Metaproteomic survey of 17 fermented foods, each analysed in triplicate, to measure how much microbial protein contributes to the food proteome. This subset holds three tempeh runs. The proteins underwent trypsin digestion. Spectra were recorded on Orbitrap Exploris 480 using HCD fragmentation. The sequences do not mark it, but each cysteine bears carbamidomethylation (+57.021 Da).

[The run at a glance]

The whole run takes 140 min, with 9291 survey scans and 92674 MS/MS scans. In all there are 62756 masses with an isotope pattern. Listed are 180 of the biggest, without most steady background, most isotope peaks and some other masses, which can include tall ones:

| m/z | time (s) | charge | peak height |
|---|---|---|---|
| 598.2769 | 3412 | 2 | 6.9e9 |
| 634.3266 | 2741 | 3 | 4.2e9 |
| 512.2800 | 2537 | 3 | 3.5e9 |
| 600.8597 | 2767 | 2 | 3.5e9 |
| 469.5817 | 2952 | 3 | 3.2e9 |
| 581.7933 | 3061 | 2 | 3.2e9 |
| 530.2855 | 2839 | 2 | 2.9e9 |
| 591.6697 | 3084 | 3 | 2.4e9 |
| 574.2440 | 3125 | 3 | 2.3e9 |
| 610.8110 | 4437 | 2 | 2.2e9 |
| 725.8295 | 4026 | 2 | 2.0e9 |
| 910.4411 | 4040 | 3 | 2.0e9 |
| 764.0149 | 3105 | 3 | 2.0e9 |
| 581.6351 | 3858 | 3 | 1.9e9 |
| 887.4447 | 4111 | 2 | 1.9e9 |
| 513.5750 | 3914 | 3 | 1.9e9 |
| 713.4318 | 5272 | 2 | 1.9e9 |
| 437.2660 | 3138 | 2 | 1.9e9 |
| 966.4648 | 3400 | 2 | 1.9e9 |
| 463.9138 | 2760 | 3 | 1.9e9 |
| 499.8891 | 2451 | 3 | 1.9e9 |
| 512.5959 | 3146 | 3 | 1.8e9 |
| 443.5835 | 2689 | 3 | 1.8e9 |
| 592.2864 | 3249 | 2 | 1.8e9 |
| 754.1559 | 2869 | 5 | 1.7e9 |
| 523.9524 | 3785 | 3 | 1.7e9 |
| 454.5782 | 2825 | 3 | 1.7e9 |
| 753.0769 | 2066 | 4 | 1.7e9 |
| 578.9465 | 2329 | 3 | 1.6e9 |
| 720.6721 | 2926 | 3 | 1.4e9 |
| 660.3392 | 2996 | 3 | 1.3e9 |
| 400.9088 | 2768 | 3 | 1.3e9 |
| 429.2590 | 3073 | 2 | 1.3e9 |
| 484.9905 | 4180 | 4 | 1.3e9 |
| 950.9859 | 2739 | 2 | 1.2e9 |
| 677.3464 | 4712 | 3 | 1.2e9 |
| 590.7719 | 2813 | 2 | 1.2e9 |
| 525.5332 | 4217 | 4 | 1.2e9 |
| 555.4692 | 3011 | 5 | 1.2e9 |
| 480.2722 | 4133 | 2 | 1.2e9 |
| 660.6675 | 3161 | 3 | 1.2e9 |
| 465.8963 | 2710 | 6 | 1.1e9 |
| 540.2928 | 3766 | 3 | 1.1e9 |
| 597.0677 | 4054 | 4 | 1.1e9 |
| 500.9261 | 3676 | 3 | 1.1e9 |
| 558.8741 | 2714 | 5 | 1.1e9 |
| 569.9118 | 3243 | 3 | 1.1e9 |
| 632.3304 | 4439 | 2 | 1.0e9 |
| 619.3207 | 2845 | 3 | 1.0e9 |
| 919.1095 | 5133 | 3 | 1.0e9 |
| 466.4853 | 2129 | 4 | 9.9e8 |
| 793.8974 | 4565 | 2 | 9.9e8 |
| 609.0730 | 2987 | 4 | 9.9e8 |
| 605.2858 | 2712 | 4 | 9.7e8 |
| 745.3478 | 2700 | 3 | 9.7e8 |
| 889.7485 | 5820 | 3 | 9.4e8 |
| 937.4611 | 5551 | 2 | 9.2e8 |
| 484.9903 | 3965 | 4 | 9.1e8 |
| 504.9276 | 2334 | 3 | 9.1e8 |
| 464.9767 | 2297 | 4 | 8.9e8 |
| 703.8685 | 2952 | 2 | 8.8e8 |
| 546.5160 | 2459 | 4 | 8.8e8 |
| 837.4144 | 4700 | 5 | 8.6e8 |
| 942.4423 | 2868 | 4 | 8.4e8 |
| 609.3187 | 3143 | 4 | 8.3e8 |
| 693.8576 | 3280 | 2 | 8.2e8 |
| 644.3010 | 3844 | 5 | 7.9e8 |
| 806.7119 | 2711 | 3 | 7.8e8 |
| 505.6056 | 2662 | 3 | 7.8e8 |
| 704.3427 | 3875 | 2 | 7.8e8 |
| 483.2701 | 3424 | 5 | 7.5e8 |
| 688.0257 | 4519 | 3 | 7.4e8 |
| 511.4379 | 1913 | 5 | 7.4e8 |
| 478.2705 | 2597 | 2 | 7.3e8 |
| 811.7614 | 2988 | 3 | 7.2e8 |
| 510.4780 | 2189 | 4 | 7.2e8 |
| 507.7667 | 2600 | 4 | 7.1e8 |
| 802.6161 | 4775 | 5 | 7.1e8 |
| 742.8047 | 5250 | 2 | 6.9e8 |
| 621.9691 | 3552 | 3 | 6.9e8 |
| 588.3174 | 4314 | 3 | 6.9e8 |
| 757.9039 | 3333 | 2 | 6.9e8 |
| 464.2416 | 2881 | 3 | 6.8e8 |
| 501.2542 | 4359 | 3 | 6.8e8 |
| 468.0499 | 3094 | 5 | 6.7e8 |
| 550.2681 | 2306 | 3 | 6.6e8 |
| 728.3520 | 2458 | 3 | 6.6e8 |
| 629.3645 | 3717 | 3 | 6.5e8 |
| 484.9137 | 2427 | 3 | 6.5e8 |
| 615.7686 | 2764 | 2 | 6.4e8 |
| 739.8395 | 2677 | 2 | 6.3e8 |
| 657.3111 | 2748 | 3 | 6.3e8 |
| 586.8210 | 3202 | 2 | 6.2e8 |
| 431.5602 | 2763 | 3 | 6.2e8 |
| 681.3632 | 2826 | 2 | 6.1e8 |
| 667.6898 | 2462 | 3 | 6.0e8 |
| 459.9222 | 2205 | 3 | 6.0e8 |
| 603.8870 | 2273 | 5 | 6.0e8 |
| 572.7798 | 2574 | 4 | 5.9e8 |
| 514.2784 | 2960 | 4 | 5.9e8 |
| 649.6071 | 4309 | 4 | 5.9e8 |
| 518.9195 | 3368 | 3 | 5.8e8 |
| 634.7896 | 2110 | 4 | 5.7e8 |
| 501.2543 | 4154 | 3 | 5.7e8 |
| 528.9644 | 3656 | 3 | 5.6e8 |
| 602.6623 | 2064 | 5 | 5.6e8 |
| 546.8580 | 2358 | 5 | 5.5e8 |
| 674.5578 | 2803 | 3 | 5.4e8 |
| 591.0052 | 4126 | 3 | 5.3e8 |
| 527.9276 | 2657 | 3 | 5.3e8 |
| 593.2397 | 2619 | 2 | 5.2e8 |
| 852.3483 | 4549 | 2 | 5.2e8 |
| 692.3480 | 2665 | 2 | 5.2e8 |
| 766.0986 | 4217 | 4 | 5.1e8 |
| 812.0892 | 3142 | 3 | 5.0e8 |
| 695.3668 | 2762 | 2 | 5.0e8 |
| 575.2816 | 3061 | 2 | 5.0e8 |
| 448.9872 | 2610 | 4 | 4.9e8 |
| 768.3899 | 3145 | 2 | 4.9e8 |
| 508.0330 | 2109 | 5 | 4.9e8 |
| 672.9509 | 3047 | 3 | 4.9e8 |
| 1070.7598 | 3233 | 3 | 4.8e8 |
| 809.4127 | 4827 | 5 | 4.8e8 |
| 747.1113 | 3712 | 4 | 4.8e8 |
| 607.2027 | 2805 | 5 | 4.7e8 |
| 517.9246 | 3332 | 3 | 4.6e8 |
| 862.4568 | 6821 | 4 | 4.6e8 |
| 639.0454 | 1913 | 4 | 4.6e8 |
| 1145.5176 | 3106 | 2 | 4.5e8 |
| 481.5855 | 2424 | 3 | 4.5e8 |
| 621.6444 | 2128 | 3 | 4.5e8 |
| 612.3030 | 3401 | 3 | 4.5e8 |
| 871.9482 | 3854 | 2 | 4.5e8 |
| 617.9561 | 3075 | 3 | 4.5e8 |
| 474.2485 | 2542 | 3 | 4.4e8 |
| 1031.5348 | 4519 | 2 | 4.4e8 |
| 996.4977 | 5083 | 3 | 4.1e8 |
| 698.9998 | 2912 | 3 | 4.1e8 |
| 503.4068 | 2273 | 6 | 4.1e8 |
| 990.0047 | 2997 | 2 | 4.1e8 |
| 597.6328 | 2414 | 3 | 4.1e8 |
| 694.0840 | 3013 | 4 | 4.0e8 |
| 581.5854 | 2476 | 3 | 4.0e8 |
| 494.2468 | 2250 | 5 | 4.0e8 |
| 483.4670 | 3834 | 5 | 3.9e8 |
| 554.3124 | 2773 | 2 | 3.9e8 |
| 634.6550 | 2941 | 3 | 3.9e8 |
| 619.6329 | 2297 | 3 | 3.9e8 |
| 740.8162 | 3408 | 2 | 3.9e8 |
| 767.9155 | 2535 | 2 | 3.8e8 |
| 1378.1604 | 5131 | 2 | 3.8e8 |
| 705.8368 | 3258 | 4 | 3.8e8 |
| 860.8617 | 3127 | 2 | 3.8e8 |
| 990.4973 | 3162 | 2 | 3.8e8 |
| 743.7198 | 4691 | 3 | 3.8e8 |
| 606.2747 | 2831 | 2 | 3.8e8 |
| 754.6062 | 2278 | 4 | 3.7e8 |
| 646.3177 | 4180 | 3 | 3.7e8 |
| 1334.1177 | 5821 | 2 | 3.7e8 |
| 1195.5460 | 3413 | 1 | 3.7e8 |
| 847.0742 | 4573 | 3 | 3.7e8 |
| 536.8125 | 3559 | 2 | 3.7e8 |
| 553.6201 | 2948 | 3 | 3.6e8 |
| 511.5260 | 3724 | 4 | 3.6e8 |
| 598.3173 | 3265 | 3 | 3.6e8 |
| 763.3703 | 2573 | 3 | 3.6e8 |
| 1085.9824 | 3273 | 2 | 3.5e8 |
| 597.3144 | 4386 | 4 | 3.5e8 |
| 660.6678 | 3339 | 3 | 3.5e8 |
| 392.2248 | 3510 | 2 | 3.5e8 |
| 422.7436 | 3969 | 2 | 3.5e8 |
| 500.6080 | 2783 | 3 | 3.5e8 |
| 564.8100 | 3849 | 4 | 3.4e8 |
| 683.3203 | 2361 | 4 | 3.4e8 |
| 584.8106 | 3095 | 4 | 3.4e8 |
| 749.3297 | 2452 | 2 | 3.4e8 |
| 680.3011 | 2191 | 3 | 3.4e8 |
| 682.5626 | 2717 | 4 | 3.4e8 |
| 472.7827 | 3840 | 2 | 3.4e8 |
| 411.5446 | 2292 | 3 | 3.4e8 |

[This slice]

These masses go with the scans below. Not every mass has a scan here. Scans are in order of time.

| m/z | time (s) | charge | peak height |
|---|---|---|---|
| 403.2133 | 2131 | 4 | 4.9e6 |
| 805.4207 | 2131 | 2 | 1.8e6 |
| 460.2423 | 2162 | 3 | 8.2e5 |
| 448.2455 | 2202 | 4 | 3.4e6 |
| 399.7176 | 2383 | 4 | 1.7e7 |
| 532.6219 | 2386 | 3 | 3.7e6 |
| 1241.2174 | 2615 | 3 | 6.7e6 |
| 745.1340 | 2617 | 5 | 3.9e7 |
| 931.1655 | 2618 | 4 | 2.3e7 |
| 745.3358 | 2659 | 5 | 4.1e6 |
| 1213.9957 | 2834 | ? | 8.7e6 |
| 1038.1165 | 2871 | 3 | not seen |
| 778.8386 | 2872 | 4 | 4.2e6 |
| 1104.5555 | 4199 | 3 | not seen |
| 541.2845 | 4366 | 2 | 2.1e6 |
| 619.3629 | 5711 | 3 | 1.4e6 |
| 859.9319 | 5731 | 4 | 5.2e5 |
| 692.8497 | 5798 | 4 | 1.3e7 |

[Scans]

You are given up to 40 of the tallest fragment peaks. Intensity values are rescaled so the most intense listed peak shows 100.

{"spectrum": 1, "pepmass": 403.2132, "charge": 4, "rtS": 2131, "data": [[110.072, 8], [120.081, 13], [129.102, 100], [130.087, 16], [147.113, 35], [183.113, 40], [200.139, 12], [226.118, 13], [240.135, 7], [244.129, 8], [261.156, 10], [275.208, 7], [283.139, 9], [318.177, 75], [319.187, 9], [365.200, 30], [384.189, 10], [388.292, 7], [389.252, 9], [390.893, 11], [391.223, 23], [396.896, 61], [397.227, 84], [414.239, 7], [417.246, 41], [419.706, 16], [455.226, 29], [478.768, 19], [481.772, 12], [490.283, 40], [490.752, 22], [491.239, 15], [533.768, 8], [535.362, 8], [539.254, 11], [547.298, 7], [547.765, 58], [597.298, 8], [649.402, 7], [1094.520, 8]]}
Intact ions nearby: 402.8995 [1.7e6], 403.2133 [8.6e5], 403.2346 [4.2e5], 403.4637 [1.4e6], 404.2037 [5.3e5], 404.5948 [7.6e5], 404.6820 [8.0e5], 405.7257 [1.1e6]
Identified fragments: y1 +K (147.113), y2 +N (261.156), y3 +G (318.177), y4 +V (417.246), b4 (414.239), b7^2 +TDH (384.189), b8^2 +A (419.706), b9^2 +A (455.226), b11 +AN (1094.520), b11^2 (547.765), b12^2 +V (597.298), y1-H2O (129.102), y1-NH3 (130.087), y2-NH3 (244.129), b11-NH3^2 (539.254), H immonium (110.072)
Peptide call: ADKVTDHAAANVVGNK
Confidence in the match: confident, 99%

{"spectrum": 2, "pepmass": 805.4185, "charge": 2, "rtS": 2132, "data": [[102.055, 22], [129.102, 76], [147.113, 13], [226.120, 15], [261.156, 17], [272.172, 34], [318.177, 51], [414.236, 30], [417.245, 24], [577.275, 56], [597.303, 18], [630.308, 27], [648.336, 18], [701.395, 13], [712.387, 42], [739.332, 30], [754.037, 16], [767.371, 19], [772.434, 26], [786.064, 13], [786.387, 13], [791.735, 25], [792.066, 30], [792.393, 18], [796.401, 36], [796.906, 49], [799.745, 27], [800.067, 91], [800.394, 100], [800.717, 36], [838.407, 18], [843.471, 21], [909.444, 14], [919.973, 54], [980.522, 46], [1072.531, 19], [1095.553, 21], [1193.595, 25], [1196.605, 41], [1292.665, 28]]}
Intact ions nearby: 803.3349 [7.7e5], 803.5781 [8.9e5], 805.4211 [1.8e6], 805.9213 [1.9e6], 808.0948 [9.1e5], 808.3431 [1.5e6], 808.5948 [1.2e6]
The same neutral mass as scan 1, in a different charge state and at about the same time. Recurring here: that scan's b4, b12^2, y1, y2, y3 and y4.
Identified fragments: y1 +K (147.113), y2 +N (261.156), y3 +G (318.177), y4 +V (417.245), y7 +ANV (701.395), y8 +A (772.434), y9 +A (843.471), y10 +H (980.522), y11 +D (1095.553), y12 +T (1196.605), y13^2 +V (648.336), y14^2 +K (712.387), b4 (414.236), b6 +TD (630.308), b7 +H (767.371), b8 +A (838.407), b9 +A (909.444), b12 +ANV (1193.595), b12^2 (597.303), b13 +V (1292.665), y1-H2O (129.102), p-NH3^2 (796.906)
Peptide call: ADKVTDHAAANVVGNK
Confidence in the match: confident, 99%

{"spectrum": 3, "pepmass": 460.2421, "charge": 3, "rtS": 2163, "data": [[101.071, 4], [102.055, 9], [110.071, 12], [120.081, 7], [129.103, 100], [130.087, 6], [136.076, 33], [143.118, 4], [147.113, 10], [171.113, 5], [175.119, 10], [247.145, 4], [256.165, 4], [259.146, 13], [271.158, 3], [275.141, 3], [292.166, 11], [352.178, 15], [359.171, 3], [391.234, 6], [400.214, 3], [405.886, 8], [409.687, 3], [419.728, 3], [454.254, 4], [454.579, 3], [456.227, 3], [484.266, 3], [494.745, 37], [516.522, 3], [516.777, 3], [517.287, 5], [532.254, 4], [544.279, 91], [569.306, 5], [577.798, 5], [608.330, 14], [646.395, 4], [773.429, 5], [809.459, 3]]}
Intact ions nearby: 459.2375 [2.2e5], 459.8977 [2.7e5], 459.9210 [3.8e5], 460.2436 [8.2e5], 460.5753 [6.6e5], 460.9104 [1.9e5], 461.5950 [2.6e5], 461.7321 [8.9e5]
Identified fragments: y1 +R (175.119), y4 +EGR (517.287), y4^2 (259.146), y6^2 +AD (352.178), y7^2 +D (409.687), y9^2 +AV (494.745), y10^2 +V (544.279), y11^2 +K (608.330), y11^3 (405.886), b2 +YK (292.166), b3 +V (391.234), b2-NH3 (275.141), int(VA-CO) (143.118), int(VA) (171.113), E immonium (102.055), Y immonium (136.076)
Peptide call: YKVAVDADEGRR
Confidence in the match: confident, 99%

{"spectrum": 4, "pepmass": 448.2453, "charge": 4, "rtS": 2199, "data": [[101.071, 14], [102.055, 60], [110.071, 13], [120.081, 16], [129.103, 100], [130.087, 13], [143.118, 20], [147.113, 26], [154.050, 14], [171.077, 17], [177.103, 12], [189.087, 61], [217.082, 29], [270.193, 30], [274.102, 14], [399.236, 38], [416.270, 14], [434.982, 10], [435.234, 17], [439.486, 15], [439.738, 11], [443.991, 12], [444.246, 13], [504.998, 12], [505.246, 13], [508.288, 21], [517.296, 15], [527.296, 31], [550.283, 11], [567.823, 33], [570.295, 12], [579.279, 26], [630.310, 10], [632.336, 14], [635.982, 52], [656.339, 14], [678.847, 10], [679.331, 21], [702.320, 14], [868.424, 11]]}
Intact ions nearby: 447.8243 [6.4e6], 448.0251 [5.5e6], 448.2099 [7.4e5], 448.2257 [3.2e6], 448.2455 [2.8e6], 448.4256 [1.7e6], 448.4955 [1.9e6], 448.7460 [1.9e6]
Identified fragments: y1 +K (147.113), y8^2 (517.296), y9^2 +T (567.823), y10^2 +E (632.336), b2 +RL (270.193), b3 +E (399.236), b4 +Q (527.296), b5 +E (656.339), y1-H2O (129.103), y1-NH3 (130.087), y8-H2O^2 (508.288), b7-H2O (868.424), p-NH3^4 (443.991), Q immonium (101.071), E immonium (102.055), H immonium (110.071), p-NH3^4 13C (444.246)
Peptide call: RLEQETEEKIHHLK
Confidence in the match: fairly confident, 90%

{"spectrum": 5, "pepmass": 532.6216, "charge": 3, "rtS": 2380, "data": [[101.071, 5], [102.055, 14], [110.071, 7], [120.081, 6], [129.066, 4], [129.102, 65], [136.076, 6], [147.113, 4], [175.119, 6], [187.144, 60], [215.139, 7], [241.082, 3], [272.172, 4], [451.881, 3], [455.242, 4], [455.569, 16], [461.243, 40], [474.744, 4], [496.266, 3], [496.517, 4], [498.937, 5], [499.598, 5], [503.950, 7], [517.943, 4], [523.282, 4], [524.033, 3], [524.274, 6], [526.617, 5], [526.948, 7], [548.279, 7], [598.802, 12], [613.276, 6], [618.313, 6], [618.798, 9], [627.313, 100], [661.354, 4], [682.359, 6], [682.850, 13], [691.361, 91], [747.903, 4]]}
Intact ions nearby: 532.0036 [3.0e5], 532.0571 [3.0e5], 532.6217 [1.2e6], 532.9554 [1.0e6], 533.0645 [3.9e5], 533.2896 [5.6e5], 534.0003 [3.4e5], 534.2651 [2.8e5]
Identified fragments: y1 +R (175.119), y2 +P (272.172), y7^2 (474.744), y8^2 +F (548.279), y9^2 +T (598.802), y10^2 +G (627.313), y11^2 +K (691.361), y11^3 (461.243), y12^2 +L (747.903), y12^3 (498.937), b2 +TL (215.139), y10-H2O^2 (618.313), y10-NH3^2 (618.798), y11-H2O^2 (682.359), y11-NH3^2 (682.850), a2 (187.144), p-H2O^3 (526.617), p-NH3^3 (526.948), H immonium (110.071), F immonium (120.081), Y immonium (136.076)
Peptide call: TLKGTFYGHYRPR
Confidence in the match: confident, 99%

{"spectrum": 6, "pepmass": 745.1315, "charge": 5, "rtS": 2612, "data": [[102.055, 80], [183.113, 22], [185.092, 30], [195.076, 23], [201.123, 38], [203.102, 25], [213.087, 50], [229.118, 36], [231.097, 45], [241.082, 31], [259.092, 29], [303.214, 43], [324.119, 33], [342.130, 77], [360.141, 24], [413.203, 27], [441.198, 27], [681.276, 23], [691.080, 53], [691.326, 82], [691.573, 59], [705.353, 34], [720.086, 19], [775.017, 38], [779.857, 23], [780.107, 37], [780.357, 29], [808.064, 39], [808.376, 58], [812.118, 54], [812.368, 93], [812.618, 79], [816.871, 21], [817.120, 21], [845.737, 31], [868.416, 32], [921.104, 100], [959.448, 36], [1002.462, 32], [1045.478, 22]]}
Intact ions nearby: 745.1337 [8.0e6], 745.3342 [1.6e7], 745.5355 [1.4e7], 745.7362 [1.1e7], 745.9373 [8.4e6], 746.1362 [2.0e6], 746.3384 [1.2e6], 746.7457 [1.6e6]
Identified fragments: y2 +KR (303.214), y6 (705.353), y7 +Y (868.416), y18^3 (775.017), y20^3 +LV (845.737), y22^3 +PE (921.104), y23^3 +D (959.448), y24^3 +E (1002.462), y25^3 +E (1045.478), b2 +ET (231.097), b3 +E (360.141), b2-H2O (213.087), b3-H2O (342.130), b4-H2O (441.198), a1 (102.055), a2 (203.102), int(VT-H2O) (183.113), int(VT) (201.123), int(EV) (229.118), int(EE-H2O) (241.082), int(EE) (259.092)
Peptide call: ETEVEEEDPELVTCKHQCQQQQQYTEGDKR
Confidence in the match: fairly confident, 90%

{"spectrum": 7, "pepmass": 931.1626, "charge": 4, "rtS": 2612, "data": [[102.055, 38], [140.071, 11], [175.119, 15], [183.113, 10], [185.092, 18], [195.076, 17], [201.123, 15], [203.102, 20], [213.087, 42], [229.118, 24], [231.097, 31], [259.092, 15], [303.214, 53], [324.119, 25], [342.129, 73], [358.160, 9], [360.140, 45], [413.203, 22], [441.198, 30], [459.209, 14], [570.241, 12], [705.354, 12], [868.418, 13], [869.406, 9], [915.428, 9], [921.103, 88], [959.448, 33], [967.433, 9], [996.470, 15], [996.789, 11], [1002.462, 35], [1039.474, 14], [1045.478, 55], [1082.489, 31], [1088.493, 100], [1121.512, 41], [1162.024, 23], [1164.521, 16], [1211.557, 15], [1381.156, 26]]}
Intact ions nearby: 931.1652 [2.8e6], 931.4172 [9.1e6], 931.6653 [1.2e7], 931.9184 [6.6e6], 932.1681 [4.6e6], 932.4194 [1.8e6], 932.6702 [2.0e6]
The same neutral mass as scan 6, at another charge and at about the same time. The peaks in common include scan 6's b3, y2, y6, y7, y22^3, y23^3, y24^3 and y25^3.
Identified fragments: y1 +R (175.119), y2 +K (303.214), y6 (705.354), y7 +Y (868.418), y8 +Q (996.470), y15^2 (967.433), y18^2 +TCK (1162.024), y19^2 +V (1211.557), y22^2 +PEL (1381.156), y22^3 (921.103), y23^3 +D (959.448), y24^3 +E (1002.462), y25^3 +E (1045.478), y26^3 +E (1088.493), y27^3 +V (1121.512), y28^3 +E (1164.521), b2 +ET (231.097), b3 +E (360.140), b4 +V (459.209), b2-H2O (213.087), b3-H2O (342.129), b4-H2O (441.198), b5-H2O (570.241), a1 (102.055), a2 (203.102), int(VT-H2O) (183.113), int(VT) (201.123), int(EV) (229.118), int(EE) (259.092), int(EVE) (358.160)
Peptide call: ETEVEEEDPELVTCKHQCQQQQQYTEGDKR
Confidence in the match: confident, 99%

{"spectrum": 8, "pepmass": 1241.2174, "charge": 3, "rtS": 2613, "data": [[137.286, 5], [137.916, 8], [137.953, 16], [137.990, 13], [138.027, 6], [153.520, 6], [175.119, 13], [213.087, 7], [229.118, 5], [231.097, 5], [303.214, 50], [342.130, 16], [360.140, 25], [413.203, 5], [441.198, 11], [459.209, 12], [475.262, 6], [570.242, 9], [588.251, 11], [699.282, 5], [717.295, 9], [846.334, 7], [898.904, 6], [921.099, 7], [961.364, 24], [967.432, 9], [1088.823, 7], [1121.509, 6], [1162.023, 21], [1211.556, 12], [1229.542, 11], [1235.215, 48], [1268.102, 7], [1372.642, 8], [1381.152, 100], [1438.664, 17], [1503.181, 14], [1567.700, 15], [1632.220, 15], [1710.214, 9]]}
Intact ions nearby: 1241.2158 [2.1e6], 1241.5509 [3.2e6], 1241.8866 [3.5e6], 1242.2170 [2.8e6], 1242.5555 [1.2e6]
Same neutral mass as scan 7, in a different charge state and at about the same time. The peaks in common include that scan's b4, y1, y2, y15^2, y18^2, y19^2, y22^2 and y27^3.
Identified fragments: y1 +R (175.119), y2 +K (303.214), y4 +GD (475.262), y14^2 (898.904), y15^2 +H (967.432), y18^2 +TCK (1162.023), y19^2 +V (1211.556), y20^2 +L (1268.102), y22^2 +PE (1381.152), y23^2 +D (1438.664), y24^2 +E (1503.181), y25^2 +E (1567.700), y26^2 +E (1632.220), y27^3 +V (1121.509), b2 +ET (231.097), b3 +E (360.140), b4 +V (459.209), b5 +E (588.251), b6 +E (717.295), b7 +E (846.334), b8 +D (961.364), b28^2 (1710.214), b2-H2O (213.087), b3-H2O (342.130), b4-H2O (441.198), b5-H2O (570.242), b6-H2O (699.282), p-H2O^3 (1235.215), int(EV) (229.118)
Peptide call: ETEVEEEDPELVTCKHQCQQQQQYTEGDKR
Confidence in the match: confident, 99%

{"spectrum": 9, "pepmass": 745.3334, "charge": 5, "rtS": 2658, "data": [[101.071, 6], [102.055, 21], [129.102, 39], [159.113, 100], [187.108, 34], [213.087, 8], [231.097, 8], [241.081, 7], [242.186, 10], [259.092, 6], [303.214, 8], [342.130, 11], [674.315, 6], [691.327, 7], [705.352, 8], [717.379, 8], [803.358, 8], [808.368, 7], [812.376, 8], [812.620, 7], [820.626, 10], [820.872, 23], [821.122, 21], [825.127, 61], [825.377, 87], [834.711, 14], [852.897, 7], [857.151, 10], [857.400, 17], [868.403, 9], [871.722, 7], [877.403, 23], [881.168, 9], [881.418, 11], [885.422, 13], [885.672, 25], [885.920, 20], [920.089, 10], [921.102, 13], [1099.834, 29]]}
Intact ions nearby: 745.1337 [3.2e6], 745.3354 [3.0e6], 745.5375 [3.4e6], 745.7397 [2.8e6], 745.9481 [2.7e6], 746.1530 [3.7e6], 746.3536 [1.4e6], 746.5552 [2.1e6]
Identified fragments: y2 +KR (303.214), y6 (705.352), y22^3 (921.102), b2 +ET (231.097), b2-H2O (213.087), b3-H2O (342.130), a1 (102.055), Q immonium (101.071)
Peptide call: ETEVEEEDPELVTCKHQCQQQQQYTEGDKR selected as M+1
Confidence in the match: tentative, 40%
Other candidates: other, tentative, 60%

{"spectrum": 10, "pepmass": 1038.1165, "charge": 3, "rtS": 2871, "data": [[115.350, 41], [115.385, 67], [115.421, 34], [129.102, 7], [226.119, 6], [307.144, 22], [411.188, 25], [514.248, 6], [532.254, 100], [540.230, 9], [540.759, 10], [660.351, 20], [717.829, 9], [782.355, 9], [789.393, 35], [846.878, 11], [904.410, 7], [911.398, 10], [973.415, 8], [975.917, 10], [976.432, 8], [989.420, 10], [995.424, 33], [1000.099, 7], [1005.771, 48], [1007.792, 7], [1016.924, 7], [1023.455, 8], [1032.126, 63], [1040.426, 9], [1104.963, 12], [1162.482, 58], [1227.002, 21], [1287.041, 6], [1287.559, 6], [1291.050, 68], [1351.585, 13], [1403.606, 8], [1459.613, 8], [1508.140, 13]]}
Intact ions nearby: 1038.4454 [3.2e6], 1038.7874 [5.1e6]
Identified fragments: y2 +CK (307.144), y4 +PQ (532.254), y5 +K (660.351), y6 +E (789.393), y7 +D (904.410), y16^2 (1016.924), y20^2 (1287.041), y21^2 +E (1351.585), y23^2 +TD (1459.613), y23^3 (973.415), y24^2 +P (1508.140), y24^3 (1005.771), b4 (411.188), b5 +E (540.230), b9^2 (540.759), b12^2 +PQE (717.829), b13^2 +E (782.355), b14^2 +E (846.878), b15^2 +E (911.398), b16^2 +E (975.917), b17^2 +E (1040.426), b18^2 +E (1104.963), b20^2 +DE (1227.002), b21^2 +K (1291.050), b23^2 +PQ (1403.606), y1-H2O (129.102), y4-H2O (514.248), p-H2O^3 (1032.126), int(PQ) (226.119)
Peptide call: PPTDEQQQRPQEEEEEEEDEKPQCK
Confidence in the match: confident, 99%

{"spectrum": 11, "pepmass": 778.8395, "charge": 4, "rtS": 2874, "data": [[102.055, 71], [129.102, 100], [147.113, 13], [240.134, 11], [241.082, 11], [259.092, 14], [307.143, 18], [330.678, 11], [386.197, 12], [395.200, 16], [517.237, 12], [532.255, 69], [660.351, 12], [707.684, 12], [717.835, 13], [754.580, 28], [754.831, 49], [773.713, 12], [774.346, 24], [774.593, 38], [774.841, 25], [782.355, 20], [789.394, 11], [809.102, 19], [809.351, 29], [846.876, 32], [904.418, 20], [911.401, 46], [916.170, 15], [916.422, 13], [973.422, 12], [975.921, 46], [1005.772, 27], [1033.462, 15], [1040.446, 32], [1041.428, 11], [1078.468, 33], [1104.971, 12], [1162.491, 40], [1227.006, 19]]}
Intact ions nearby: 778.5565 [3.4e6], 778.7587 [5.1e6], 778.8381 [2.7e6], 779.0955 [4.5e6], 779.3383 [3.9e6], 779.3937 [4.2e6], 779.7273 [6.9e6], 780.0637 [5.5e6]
The same neutral mass as scan 10, at another charge and at about the same time. Recurring here: scan 10's b20^2, y2, y4, y5, y6, y7, y23^3 and y24^3.
Identified fragments: y1 +K (147.113), y2 +C (307.143), y4 +PQ (532.255), y5 +K (660.351), y5^2 (330.678), y6 +E (789.394), y6^2 (395.200), y7 +D (904.418), y8 +E (1033.462), y8^2 (517.237), y23^3 (973.422), y24^3 +P (1005.772), y24^4 (754.580), b12^2 (717.835), b13^2 +E (782.355), b14^2 +E (846.876), b15^2 +E (911.401), b16^2 +E (975.921), b17^2 +E (1040.446), b18^2 +E (1104.971), b20^2 +DE (1227.006), y1-H2O (129.102), y6-H2O^2 (386.197), int(EE-H2O) (241.082), int(EE) (259.092), E immonium (102.055), y24^4 13C (754.831)
Peptide call: PPTDEQQQRPQEEEEEEEDEKPQCK
Confidence in the match: confident, 99%

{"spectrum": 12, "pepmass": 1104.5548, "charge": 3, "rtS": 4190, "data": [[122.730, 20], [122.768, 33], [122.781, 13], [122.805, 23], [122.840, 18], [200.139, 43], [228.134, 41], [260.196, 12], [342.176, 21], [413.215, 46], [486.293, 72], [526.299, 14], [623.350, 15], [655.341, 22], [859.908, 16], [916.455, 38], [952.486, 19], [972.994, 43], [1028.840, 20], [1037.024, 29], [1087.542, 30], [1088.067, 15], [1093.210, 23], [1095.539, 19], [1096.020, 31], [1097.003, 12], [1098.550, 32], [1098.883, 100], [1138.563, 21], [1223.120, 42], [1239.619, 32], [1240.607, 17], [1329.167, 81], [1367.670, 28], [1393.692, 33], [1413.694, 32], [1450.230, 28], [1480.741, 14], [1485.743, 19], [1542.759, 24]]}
Identified fragments: y2 +LK (260.196), y4 +PE (486.293), y5 +H (623.350), y8 +NSQ (952.486), y9 +W (1138.563), y10 +T (1239.619), y11 +Q (1367.670), y12 +I (1480.741), y21^2 (1223.120), y23^2 +PD (1329.167), y24^2 +E (1393.692), y25^2 +L (1450.230), y26^2 +A (1485.743), y27^2 +N (1542.759), y27^3 (1028.840), b2 +NL (228.134), b3 +N (342.176), b4 +A (413.215), b5 +L (526.299), b6 +E (655.341), b16^2 (859.908), b17^2 +L (916.455), b18^2 +I (972.994), b19^2 +Q (1037.024), b20^2 +T (1087.542), b25^2 (1413.694), a2 (200.139), p-H2O^3 (1098.550), p-NH3^3 (1098.883)
Peptide call: NLNALEPDHRVESEGGLIQTWNSQHPELK
Confidence in the match: confident, 99%

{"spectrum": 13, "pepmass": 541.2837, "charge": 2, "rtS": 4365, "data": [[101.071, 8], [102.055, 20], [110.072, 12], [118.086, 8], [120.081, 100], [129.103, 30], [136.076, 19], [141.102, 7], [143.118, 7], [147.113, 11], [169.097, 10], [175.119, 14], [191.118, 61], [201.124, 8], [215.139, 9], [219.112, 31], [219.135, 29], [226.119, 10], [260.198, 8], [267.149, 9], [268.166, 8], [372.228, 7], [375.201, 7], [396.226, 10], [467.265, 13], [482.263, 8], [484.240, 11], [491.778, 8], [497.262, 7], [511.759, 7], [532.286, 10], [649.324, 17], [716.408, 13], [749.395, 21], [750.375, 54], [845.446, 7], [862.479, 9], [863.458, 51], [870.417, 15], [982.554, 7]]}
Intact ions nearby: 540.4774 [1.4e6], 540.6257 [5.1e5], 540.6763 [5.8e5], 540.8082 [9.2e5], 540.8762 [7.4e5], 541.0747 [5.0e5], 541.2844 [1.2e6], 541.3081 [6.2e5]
Identified fragments: y1 +K (147.113), y2 +L (260.198), y5 +MEE (649.324), y6 +T (750.375), y7 +L (863.458), b2 +AF (219.112), y1-H2O (129.103), y7-H2O (845.446), a2 (191.118), p-H2O^2 (532.286), int(LT) (215.139), E immonium (102.055), F immonium (120.081)
Peptide call: AFLTMEELK
Confidence in the match: confident, 99%
Likely also present: APVAGAPQGLTV [z=2] - y1 (118.086), b2 (169.097), y2 (219.135), b3 (268.166), b5 (396.226), b6 (467.265), b9 (749.395), b10 (862.479)

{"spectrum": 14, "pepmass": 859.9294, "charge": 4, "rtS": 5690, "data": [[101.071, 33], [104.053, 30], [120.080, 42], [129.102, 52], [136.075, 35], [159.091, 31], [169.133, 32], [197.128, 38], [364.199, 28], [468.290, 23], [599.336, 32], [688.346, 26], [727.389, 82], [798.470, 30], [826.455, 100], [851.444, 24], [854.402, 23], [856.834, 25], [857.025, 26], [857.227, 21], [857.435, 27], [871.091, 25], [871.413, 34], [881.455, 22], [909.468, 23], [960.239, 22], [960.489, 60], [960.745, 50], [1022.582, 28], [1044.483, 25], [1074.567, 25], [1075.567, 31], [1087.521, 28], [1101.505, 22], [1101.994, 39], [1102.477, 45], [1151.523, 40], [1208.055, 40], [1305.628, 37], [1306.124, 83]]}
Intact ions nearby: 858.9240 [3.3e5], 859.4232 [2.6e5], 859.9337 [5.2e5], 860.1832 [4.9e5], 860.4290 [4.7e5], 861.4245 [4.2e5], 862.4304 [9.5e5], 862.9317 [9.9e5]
Identified fragments: y17^2 (1044.483), y18^2 +D (1101.994), y19^2 +V (1151.523), y20^2 +L (1208.055), y22^2 +PV (1306.124), y22^3 (871.091), b4 (468.290), b5 +M (599.336), b6 +Q (727.389), b6^2 (364.199), b7 +V (826.455), b9 +PV (1022.582), y1-H2O (129.102), a7 (798.470), int(VP-CO) (169.133), int(VP) (197.128), Q immonium (101.071), M immonium (104.053), Y immonium (136.075), W immonium (159.091)
Peptide call: RTPLMQVPVLVDLN[+0.9840]GN[+0.9840]HLWVNCEQHYSSK
Confidence in the match: doubtful, 30%
Other candidates: RTPLMQVPVLVDLN[+0.9840]GNHLWVN[+0.9840]CEQHYSSK, doubtful, 20%; RTPLMQVPVLVDLN[+0.9840]GNHLWVNCEQ[+0.9840]HYSSK, doubtful, 10%; RTPLMQVPVLVDLN[+0.9840]GNHLWVNCEQHYSSK selected as M+1, doubtful, 5%; other, doubtful, 35%

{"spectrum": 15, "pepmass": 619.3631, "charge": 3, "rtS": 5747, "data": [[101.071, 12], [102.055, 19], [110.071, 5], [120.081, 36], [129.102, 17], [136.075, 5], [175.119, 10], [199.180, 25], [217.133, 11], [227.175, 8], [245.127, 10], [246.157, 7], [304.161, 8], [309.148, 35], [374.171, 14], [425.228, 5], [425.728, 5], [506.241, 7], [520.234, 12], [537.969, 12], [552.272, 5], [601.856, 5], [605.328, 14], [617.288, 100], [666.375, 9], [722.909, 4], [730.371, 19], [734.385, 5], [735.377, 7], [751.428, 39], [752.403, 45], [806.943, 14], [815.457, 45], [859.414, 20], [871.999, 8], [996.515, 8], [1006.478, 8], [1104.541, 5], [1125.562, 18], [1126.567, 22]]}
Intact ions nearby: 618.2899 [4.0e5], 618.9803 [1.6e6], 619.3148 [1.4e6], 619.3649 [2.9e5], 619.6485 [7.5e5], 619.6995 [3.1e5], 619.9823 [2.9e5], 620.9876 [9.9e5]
Identified fragments: y1 +R (175.119), y2 +A (246.157), y10^2 (601.856), y11^2 +E (666.375), y13^2 +GI (751.428), y14^2 +Q (815.457), y15^2 +L (871.999), b2 +LL (227.175), y14-NH3^2 (806.943), a2 (199.180), Q immonium (101.071), E immonium (102.055), F immonium (120.081)
Peptide call: LLQGIENFRLAILEAR
Confidence in the match: confident, 99%
Likely also present: KESLFFPFELPSEER [z=3] - y2 (304.161), y4 (520.234), b5 (605.328), y5 (617.288), y6 (730.371), y7 (859.414), b8 (996.515), y8 (1006.478), b9 (1125.562)

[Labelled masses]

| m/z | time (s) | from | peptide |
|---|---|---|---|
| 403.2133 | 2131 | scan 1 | ADKVTDHAAANVVGNK |
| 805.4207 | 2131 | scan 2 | ADKVTDHAAANVVGNK |
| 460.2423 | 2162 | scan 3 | YKVAVDADEGRR |
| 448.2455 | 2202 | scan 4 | RLEQETEEKIHHLK |
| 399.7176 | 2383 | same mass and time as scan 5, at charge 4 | TLKGTFYGHYRPR |
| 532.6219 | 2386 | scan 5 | TLKGTFYGHYRPR |
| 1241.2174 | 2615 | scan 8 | ETEVEEEDPELVTCKHQCQQQQQYTEGDKR |
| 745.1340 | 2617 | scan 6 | ETEVEEEDPELVTCKHQCQQQQQYTEGDKR |
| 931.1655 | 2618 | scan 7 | ETEVEEEDPELVTCKHQCQQQQQYTEGDKR |
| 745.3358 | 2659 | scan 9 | ETEVEEEDPELVTCKHQCQQQQQYTEGDKR selected as M+1 (only a guess) |
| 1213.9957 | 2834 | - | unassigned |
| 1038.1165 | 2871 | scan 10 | PPTDEQQQRPQEEEEEEEDEKPQCK |
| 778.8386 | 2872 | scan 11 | PPTDEQQQRPQEEEEEEEDEKPQCK |
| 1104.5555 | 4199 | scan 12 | NLNALEPDHRVESEGGLIQTWNSQHPELK |
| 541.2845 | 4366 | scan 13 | AFLTMEELK |
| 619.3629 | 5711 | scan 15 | LLQGIENFRLAILEAR |
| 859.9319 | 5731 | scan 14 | RTPLMQVPVLVDLN[+0.9840]GN[+0.9840]HLWVNCEQHYSSK (only a guess) |
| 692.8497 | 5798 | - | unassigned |